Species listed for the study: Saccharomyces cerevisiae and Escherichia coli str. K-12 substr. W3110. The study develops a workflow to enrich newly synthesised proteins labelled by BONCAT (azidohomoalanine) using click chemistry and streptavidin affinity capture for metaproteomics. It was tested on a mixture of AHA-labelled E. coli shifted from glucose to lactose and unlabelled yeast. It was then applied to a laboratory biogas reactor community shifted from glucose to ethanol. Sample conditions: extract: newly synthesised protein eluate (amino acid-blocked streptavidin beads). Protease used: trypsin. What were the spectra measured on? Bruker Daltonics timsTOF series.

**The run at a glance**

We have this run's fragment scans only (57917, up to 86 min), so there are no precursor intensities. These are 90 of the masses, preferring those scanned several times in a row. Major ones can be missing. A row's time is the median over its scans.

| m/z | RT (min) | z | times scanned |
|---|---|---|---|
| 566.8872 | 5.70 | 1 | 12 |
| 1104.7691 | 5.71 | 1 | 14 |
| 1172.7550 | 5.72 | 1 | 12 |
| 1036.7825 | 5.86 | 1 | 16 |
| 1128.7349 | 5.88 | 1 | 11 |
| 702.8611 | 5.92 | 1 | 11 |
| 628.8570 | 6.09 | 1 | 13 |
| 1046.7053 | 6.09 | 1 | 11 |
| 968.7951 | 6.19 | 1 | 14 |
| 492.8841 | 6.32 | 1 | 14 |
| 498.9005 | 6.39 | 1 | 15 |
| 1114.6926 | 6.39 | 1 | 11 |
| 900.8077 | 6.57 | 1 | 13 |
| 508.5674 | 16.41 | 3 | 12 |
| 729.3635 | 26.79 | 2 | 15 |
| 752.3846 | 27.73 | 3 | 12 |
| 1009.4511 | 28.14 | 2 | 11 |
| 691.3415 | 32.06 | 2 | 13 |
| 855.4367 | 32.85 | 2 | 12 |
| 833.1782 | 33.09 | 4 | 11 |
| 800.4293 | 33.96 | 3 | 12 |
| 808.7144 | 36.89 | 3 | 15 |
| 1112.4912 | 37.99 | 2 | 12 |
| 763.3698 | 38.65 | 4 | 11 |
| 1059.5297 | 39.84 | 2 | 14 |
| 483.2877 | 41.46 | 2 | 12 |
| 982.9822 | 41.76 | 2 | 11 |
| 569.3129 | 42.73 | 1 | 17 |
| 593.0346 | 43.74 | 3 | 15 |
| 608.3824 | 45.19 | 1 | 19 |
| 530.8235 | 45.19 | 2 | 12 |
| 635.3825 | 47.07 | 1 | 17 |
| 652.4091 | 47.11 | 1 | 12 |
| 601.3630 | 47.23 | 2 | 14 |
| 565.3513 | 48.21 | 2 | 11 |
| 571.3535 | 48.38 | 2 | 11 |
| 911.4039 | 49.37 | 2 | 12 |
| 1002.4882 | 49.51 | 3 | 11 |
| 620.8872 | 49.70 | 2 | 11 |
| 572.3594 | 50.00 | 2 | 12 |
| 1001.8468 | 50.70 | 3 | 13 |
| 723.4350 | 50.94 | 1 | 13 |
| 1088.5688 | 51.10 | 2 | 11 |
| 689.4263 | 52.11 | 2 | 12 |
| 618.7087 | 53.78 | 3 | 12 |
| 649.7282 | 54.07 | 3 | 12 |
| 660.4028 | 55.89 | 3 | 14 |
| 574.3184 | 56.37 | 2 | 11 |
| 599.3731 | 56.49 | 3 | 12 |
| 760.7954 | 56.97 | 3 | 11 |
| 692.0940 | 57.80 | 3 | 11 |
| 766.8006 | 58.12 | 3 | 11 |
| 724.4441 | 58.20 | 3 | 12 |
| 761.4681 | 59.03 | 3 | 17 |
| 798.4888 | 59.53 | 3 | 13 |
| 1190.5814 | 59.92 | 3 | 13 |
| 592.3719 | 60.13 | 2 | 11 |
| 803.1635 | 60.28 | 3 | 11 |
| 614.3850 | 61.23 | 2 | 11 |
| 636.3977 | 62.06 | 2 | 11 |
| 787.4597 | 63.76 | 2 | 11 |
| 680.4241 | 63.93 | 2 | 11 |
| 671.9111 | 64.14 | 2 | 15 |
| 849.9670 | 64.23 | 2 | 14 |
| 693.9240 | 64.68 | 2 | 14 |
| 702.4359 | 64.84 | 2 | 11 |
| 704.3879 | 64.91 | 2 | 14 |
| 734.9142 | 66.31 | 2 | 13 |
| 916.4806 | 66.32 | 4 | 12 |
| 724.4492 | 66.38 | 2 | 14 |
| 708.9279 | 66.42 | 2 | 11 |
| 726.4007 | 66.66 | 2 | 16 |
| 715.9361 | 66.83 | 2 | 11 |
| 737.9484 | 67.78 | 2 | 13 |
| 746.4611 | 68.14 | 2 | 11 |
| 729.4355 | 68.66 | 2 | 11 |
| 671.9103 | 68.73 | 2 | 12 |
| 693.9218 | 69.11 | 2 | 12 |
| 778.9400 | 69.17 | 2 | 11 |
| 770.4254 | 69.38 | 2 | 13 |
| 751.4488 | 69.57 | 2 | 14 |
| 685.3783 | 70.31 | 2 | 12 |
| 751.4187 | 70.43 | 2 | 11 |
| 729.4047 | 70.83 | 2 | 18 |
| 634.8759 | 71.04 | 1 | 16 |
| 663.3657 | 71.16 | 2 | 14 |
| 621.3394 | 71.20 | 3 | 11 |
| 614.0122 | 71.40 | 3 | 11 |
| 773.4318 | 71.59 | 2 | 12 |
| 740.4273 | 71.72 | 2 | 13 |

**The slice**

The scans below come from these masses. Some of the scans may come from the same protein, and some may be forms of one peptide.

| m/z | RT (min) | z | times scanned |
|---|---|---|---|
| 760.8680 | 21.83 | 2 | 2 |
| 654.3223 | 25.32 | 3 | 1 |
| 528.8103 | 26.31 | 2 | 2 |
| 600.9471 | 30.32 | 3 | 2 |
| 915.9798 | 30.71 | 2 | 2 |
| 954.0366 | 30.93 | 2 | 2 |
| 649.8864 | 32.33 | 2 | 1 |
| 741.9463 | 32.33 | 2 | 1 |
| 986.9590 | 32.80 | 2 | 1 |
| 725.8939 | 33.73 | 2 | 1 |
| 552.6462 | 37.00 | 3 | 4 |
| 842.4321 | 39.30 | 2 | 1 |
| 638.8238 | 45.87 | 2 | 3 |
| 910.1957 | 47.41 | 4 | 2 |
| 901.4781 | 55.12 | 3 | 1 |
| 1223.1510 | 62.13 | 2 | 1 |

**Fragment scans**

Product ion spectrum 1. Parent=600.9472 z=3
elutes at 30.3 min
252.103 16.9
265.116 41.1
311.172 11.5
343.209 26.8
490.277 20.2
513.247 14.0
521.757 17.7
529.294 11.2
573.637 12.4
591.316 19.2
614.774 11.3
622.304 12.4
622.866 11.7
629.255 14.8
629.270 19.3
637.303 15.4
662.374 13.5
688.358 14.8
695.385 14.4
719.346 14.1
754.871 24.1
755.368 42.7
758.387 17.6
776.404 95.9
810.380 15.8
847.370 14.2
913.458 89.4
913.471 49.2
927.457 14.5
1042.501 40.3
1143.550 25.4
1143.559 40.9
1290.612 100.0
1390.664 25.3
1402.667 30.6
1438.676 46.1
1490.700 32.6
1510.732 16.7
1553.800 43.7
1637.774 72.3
Labelled peaks: y3 +PAR 343.209, y4 +F 490.277, y5 +T 591.316, y6 +A 662.374, y7 +N 776.404, y8 +H 913.458, y9 +E 1042.501, y9(2+) 521.757, y10 +T 1143.550, y11 +F 1290.612, y12(2+) +F 719.346, y13(2+) +A 754.871, y14 +E 1637.774, y7-H2O 758.387, y9-NH3(2+) 513.247, y11-NH3(2+) 637.303, y13-H2O 1490.700, y14-H2O(2+) 810.380, a2 265.116, y13(2+) isotope 755.368
Best match: YEAFFTEHNATFPAR
Match confidence: 99%

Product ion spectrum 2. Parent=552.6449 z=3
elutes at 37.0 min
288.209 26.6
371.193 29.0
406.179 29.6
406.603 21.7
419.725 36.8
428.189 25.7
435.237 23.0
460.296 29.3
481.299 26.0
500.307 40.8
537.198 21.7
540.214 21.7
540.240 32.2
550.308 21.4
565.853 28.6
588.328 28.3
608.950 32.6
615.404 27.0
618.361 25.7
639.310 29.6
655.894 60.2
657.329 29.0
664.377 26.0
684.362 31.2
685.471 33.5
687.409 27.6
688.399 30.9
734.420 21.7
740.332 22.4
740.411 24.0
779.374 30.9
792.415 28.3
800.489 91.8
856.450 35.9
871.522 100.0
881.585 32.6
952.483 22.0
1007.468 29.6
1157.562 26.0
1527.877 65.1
Labelled peaks: y6 588.328, y7 +V 687.409, y8 +I 800.489, y9 +A 871.522, y10(2+) +K 500.307, y13(2+) +DNV 664.377, y15 +SL 1527.877, b6 657.329, b8 +KA 856.450, b5-H2O 540.240, b6-H2O 639.310, b8-H2O(2+) 419.725, int(VEAA) 371.193
Best match: QSLDNVKAIVEAAGLK
Match confidence: 90%

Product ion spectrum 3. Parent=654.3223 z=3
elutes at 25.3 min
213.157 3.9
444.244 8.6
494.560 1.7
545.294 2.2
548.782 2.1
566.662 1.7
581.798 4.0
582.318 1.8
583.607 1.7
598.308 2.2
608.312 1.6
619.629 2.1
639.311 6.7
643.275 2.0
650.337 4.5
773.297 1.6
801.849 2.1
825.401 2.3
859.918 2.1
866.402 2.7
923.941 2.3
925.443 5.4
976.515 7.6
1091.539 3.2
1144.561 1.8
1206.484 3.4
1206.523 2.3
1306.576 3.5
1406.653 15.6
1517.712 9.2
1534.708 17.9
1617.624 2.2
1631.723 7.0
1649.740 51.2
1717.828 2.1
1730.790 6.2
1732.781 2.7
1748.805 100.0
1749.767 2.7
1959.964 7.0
Labelled peaks: y4 444.244, y5 +T 545.294, y9 976.515, y10 +D 1091.539, y11(2+) +A 581.798, y12(2+) +D 639.311, y13 +E 1406.653, y14 +Q 1534.708, y15 +D 1649.740, y16 +V 1748.805, y16(3+) 583.607, b2 +LV 213.157, b14 1517.712, y6-H2O 598.308, y11-H2O 1144.561, y15-H2O 1631.723, y16-H2O 1730.790, y16-NH3(2+) 866.402
Best match: LVVDQEDADGRFATPEAK
Match confidence: 99%

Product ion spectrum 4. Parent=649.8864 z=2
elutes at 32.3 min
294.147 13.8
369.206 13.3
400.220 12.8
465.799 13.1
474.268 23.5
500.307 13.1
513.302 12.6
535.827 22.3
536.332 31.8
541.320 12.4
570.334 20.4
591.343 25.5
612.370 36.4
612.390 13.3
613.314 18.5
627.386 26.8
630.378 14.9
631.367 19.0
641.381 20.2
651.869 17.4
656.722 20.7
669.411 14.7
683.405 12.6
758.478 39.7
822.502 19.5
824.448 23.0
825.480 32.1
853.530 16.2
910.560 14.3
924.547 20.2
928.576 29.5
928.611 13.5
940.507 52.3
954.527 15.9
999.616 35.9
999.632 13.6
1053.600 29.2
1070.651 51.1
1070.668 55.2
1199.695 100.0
Labelled peaks: y6 630.378, y7 +K 758.478, y9 +GL 928.576, y10 +A 999.616, y10(2+) 500.307, y11 +A 1070.651, y11(2+) 535.827, y12 +E 1199.695, b9 825.480, b10 +D 940.507, b11 +I 1053.600, y5-H2O 513.302, y6-H2O 612.370, y9-H2O 910.560, y12-H2O(2+) 591.343, prec-NH3(2+) 641.381, int(KVGD) 400.220
Best match: VEAAGLKVGDIVK
Match confidence: 99%

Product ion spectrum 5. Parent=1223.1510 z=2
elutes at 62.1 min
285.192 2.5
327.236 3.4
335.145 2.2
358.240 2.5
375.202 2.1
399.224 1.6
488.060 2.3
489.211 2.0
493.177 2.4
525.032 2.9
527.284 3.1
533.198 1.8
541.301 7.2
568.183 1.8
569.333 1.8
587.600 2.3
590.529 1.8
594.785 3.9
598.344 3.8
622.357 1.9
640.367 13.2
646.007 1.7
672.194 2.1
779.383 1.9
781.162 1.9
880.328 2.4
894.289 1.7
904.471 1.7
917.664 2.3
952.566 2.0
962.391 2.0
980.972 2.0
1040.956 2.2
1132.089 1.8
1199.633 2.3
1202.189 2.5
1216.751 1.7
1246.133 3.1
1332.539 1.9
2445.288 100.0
Labelled peaks: y7 779.383, b6 541.301, b7 +V 640.367, b7-H2O 622.357, prec 2445.288
Best match: ALGLDAVPIEGFDAAILDAEFGLK
Match confidence: 60%

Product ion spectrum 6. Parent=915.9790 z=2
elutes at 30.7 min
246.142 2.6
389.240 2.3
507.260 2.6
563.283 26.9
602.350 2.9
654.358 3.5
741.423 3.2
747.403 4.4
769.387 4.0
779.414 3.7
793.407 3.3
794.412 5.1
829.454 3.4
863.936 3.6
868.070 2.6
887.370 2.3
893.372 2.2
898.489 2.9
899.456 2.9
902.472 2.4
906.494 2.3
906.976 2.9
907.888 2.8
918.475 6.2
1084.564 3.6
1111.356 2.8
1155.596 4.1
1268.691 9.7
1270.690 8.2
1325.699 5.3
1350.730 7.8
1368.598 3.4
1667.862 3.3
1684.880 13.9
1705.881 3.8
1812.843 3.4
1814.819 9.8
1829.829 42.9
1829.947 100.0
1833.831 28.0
Labelled peaks: y2 +VQ 246.142, y5 +GPY 563.283, y7 +AI 747.403, b6 602.350, b10(2+) 507.260, b11 +A 1084.564, b12 +A 1155.596, b13 +I 1268.691, b14 +G 1325.699, b16(2+) +PY 793.407, b17 +V 1684.880, b9-NH3 899.456, b14-H2O(2+) 654.358, b17-NH3 1667.862, prec-H2O(2+) 906.976
Best match: SKTIATENAPAAIGPYVQ
Match confidence: 90%

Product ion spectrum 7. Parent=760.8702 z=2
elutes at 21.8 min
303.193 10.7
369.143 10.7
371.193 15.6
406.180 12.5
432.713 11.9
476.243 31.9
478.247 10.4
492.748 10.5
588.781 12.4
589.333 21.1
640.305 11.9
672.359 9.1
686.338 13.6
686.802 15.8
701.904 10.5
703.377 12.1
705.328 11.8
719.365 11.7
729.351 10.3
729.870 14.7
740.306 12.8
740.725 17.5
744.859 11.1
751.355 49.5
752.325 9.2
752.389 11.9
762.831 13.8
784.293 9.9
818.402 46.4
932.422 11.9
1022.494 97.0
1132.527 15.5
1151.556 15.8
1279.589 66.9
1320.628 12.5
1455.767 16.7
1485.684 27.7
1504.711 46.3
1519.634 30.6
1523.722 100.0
Labelled peaks: y4 476.243, y5 +I 589.333, y6 +N 703.377, y7 +D 818.402, y9 +GF 1022.494, y11 +EQ 1279.589, y11(2+) 640.305, b3 +LQE 371.193, b8 932.422, y10-H2O 1132.527
Best match: LQEQGFDNINQSK
Match confidence: 99%

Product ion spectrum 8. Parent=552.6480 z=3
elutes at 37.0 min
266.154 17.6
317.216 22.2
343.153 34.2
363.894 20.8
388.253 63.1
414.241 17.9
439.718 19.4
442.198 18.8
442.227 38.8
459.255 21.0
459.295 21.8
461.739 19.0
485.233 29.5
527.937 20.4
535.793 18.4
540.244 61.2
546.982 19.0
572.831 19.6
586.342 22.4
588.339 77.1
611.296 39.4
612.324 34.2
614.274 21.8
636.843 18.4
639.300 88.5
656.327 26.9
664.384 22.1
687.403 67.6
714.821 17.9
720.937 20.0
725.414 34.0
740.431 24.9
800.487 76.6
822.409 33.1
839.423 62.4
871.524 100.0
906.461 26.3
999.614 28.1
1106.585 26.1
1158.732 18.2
The same precursor as scan 2 and at about the same time. Shared peaks include that scan's y6, y7, y8, y9 and y13(2+).
Labelled peaks: y3 +GLK 317.216, y4 +A 388.253, y5 +A 459.295, y6 +E 588.339, y7 +V 687.403, y8 +I 800.487, y9 +A 871.524, y10 +K 999.614, y13(2+) +DNV 664.384, y14(2+) +L 720.937, b5-H2O 540.244, b6-H2O 639.300, b8-NH3 839.423, prec-NH3(3+) 546.982, int(LDNV) 442.227
Best match: QSLDNVKAIVEAAGLK
Match confidence: 99%

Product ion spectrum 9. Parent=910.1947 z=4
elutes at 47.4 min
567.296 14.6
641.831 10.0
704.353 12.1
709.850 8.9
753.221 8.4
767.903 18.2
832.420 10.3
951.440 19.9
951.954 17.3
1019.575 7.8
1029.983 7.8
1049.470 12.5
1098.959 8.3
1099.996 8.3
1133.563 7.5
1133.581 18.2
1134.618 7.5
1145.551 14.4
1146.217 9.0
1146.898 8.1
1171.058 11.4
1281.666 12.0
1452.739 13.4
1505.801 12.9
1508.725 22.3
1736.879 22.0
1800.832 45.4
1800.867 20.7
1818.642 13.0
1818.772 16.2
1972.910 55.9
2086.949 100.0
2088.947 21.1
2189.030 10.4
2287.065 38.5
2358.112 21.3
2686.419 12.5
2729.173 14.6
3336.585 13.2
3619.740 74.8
Labelled peaks: y13 1508.725, y15 +YE 1800.832, y16(2+) +T 951.440, y17 +A 1972.910, y18 +N 2086.949, y20 +TV 2287.065, y21 +A 2358.112, y29 3336.585, b10 1133.581, b10(2+) 567.296, b13 +FAT 1452.739, b16 +VNA 1736.879, y21-NH3(2+) 1171.058
Best match: TTVFVKDLNDFATVNATYEAFFTEHNATFPAR
Match confidence: 90%

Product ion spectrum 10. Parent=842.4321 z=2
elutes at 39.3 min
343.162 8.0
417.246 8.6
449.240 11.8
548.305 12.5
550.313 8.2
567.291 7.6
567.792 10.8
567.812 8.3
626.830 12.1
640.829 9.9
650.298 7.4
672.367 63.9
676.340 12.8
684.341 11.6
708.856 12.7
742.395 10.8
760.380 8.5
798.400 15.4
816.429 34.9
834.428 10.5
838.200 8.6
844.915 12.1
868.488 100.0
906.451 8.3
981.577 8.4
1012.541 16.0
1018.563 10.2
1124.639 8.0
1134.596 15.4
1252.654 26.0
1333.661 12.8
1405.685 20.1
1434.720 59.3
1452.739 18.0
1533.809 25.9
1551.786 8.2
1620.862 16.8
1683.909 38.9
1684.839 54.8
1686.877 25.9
Labelled peaks: b4 449.240, b5 +V 548.305, b9 1018.563, b10(2+) +D 567.291, b11(2+) +F 640.829, b12(2+) +A 676.340, b13 +T 1452.739, b14 +V 1551.786, b12-H2O 1333.661, b13-H2O 1434.720, b14-H2O 1533.809, int(DLN) 343.162
Best match: TTVFVKDLNDFATVN
Match confidence: 99%

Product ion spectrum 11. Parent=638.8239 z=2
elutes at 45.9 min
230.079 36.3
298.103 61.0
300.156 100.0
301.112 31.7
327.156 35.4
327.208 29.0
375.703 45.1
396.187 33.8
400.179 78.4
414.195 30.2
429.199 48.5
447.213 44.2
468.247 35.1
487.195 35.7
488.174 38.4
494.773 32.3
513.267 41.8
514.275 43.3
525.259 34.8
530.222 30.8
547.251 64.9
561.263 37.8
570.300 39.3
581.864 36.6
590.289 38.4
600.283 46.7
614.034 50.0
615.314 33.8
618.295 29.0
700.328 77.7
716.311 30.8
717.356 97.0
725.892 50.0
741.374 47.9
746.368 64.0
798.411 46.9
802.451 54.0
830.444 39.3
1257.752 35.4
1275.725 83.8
Labelled peaks: y4 447.213, b3 +VIN 327.208, b5 +DA 513.267, b7 +FG 717.356, b8 +I 830.444, y3-H2O 300.156, y4-H2O 429.199, y7-H2O 746.368, b7-NH3 700.328, a8 802.451
Best match: VINDAFGIEEGL
Match confidence: 80%

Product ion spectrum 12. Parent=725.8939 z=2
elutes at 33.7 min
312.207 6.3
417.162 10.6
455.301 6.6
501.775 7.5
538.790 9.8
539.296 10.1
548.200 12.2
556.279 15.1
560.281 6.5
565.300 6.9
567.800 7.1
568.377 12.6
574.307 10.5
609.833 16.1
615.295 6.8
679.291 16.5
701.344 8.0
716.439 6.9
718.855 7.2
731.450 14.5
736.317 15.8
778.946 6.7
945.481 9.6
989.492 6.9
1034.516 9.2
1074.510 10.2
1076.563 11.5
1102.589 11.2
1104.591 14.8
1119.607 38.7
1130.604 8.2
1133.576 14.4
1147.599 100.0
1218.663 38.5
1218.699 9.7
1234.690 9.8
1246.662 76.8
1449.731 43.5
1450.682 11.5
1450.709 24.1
Labelled peaks: b6 568.377, b7 +Y 731.450, b10 +TED 1076.563, b10(2+) 538.790, b11 +A 1147.599, b11(2+) 574.307, b12 +V 1246.662, b11-H2O(2+) 565.300, a11 1119.607, int(TEDA) 417.162, b10(2+) isotope 539.296
Best match: LKGVLGYTEDAVVS
Match confidence: 60%

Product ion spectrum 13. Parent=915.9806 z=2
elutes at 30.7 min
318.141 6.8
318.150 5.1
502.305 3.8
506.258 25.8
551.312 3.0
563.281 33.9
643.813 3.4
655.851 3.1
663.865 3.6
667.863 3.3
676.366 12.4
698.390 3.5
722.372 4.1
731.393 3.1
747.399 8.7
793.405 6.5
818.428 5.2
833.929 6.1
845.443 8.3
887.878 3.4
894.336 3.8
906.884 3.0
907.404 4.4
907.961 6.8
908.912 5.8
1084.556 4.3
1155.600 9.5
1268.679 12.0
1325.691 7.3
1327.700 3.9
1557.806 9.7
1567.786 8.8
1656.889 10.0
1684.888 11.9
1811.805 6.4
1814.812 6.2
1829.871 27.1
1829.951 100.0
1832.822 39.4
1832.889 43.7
The same precursor as scan 6 and at about the same time. Shared peaks include scan 6's b11, b12, b13, b14, b16(2+), b17, y5 and y7.
Labelled peaks: y4 506.258, y5 +G 563.281, y6 +I 676.366, y7 +A 747.399, y8 +A 818.428, b7 731.393, b8 +N 845.443, b11 +APA 1084.556, b12 +A 1155.600, b13 +I 1268.679, b14 +G 1325.691, b16(2+) +PY 793.405, b17 +V 1684.888, b16-H2O 1567.786, b17-H2O(2+) 833.929, a17 1656.889, int(GPY) 318.141
Best match: SKTIATENAPAAIGPYVQ
Match confidence: 99%

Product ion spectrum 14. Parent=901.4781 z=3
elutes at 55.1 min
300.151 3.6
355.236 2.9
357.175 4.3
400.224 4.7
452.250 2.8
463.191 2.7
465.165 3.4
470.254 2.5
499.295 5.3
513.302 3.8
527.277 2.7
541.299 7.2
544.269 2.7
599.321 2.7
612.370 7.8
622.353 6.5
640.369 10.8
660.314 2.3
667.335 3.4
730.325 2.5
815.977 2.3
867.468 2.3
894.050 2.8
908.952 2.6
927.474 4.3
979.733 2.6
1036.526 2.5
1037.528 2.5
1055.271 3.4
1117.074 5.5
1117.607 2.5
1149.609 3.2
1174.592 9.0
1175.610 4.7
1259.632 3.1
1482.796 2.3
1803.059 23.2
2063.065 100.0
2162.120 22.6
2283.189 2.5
Labelled peaks: y9 1036.526, y10 +L 1149.609, y19 2063.065, y20 +V 2162.120, y21(2+) +A 1117.074, y22(2+) +D 1174.592, b4 355.236, b5 +D 470.254, b6 +A 541.299, b7 +V 640.369, b5-H2O 452.250, b7-H2O 622.353, a6 513.302, a7 612.370, int(LDA) 300.151, int(GLDA) 357.175, y9 isotope 1037.528
Best match: ALGLDAVPIEGFDAAILDAEFGLKEK
Match confidence: 60%

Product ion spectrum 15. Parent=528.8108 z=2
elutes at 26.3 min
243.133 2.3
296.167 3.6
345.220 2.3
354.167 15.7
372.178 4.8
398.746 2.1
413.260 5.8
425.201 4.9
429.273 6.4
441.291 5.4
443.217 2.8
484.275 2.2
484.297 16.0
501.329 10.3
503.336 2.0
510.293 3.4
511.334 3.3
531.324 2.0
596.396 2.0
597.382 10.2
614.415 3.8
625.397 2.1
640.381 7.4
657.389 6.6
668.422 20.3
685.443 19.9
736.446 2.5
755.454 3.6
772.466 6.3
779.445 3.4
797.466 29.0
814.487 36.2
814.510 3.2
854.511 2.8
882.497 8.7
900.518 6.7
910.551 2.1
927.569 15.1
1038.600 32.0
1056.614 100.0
Labelled peaks: y4 501.329, y5 +I 614.415, y6 +A 685.443, y7 +E 814.487, y8 +I 927.569, b2 +EI 243.133, b3 +E 372.178, b4 +A 443.217, b8 882.497, y3-NH3 413.260, y4-NH3 484.297, y5-NH3 597.382, y6-NH3 668.422, y7-NH3 797.466, y7-H2O(2+) 398.746, y8-NH3 910.551, b3-H2O 354.167, b4-H2O 425.201, a8 854.511, prec 1056.614
Best match: EIEAIAVRR
Match confidence: 99%

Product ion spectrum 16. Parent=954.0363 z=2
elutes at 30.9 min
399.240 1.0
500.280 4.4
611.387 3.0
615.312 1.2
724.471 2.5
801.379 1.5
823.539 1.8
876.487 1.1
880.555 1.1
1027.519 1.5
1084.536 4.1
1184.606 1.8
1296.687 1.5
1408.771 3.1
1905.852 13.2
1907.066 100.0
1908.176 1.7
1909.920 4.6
Labelled peaks: y4 500.280, y5 +D 615.312, y9 1027.519, y10 +G 1084.536, y12 +LV 1296.687, b4 399.240, b6 +VI 611.387, b7 +L 724.471, b8 +V 823.539, b9 +G 880.555, prec 1907.066
Best match: GVNKVILVGNLGQDPEVR
Match confidence: 90%

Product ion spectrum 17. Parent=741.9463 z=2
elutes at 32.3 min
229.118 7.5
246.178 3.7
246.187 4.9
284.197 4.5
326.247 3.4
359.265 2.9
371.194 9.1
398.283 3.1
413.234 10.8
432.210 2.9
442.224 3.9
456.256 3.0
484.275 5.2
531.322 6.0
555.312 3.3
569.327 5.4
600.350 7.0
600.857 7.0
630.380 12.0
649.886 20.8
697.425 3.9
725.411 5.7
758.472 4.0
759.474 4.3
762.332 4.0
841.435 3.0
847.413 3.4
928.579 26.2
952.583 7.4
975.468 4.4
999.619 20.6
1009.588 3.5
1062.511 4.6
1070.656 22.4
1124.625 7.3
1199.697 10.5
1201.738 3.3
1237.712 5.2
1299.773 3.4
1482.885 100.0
Relative to scan 4, the neutral mass is about 184.12 Da heavier. Recurring here: scan 4's y6, y7, y9, y10, y11 and y12. Moved by the same mass: that scan's b9 to 1009.588 (b11 here), b10 to 1124.625 (b12 here), b11 to 1237.712 (b13 here).
Labelled peaks: y2 +VK 246.178, y3 +I 359.265, y6 +VGD 630.380, y7 +K 758.472, y9 +GL 928.579, y10 +A 999.619, y11 +A 1070.656, y12 +E 1199.697, y12(2+) 600.350, y13(2+) +V 649.886, b3 +AIV 284.197, b4 +E 413.234, b5 +A 484.275, b6 +A 555.312, b8 +GL 725.411, b10 +KV 952.583, b11 +G 1009.588, b12 +D 1124.625, b13 +I 1237.712, y14-H2O(2+) 697.425, prec 1482.885, int(VE) 229.118, int(VEAA) 371.194, y12(2+) isotope 600.857
Best match: AIVEAAGLKVGDIVK
Match confidence: 99%

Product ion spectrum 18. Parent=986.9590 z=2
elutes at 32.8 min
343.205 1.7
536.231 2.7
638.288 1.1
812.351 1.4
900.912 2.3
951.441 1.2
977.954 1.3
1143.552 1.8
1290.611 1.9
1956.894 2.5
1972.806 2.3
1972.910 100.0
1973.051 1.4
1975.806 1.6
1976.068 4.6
Relative to scan 1, this peptide measures about 172.08 Da heavier. Recurring here: scan 1's y3, y10 and y11.
Labelled peaks: y3 +PAR 343.205, y10 1143.552, y11 +F 1290.611, y15(2+) 900.912, y16(2+) +T 951.441, b5 536.231, b7-H2O 812.351, prec-H2O(2+) 977.954, prec 1972.910
Best match: ATYEAFFTEHNATFPAR
Match confidence: 90%

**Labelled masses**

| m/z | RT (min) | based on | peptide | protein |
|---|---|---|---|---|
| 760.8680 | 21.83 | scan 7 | LQEQGFDNINQSK | argR |
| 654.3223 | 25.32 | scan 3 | LVVDQEDADGRFATPEAK | nfsB |
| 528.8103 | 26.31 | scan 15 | EIEAIAVRR | ridA |
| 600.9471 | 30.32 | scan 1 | YEAFFTEHNATFPAR | ridA |
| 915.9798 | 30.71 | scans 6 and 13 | SKTIATENAPAAIGPYVQ | ridA |
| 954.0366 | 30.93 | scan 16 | GVNKVILVGNLGQDPEVR | ssb |
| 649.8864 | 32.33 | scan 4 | VEAAGLKVGDIVK | ridA |
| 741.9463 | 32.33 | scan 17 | AIVEAAGLKVGDIVK | ridA |
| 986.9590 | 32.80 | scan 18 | ATYEAFFTEHNATFPAR | ridA |
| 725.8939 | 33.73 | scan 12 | LKGVLGYTEDAVVS (uncertain) | TDH3 (or a close relative), if the peptide is right |
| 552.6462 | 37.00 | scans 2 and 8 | QSLDNVKAIVEAAGLK | ridA |
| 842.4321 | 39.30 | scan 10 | TTVFVKDLNDFATVN | ridA |
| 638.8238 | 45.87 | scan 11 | VINDAFGIEEGL (uncertain) | TDH3 (or a close relative), if the peptide is right |
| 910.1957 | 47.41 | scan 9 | TTVFVKDLNDFATVNATYEAFFTEHNATFPAR | ridA |
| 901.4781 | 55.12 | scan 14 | ALGLDAVPIEGFDAAILDAEFGLKEK (uncertain) | nfsB, if the peptide is right |
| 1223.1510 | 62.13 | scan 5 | ALGLDAVPIEGFDAAILDAEFGLK (uncertain) | nfsB, if the peptide is right |

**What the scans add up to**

- Scans 1, 2, 4, 6, 8, 9, 10, 13, 15, 17 and 18: 9 peptides of 2-iminobutanoate/2-iminopropanoate deaminase (ridA, P0AF93). These scans cover residues 2-19, 52-105 and 120-128 of its 128 residues.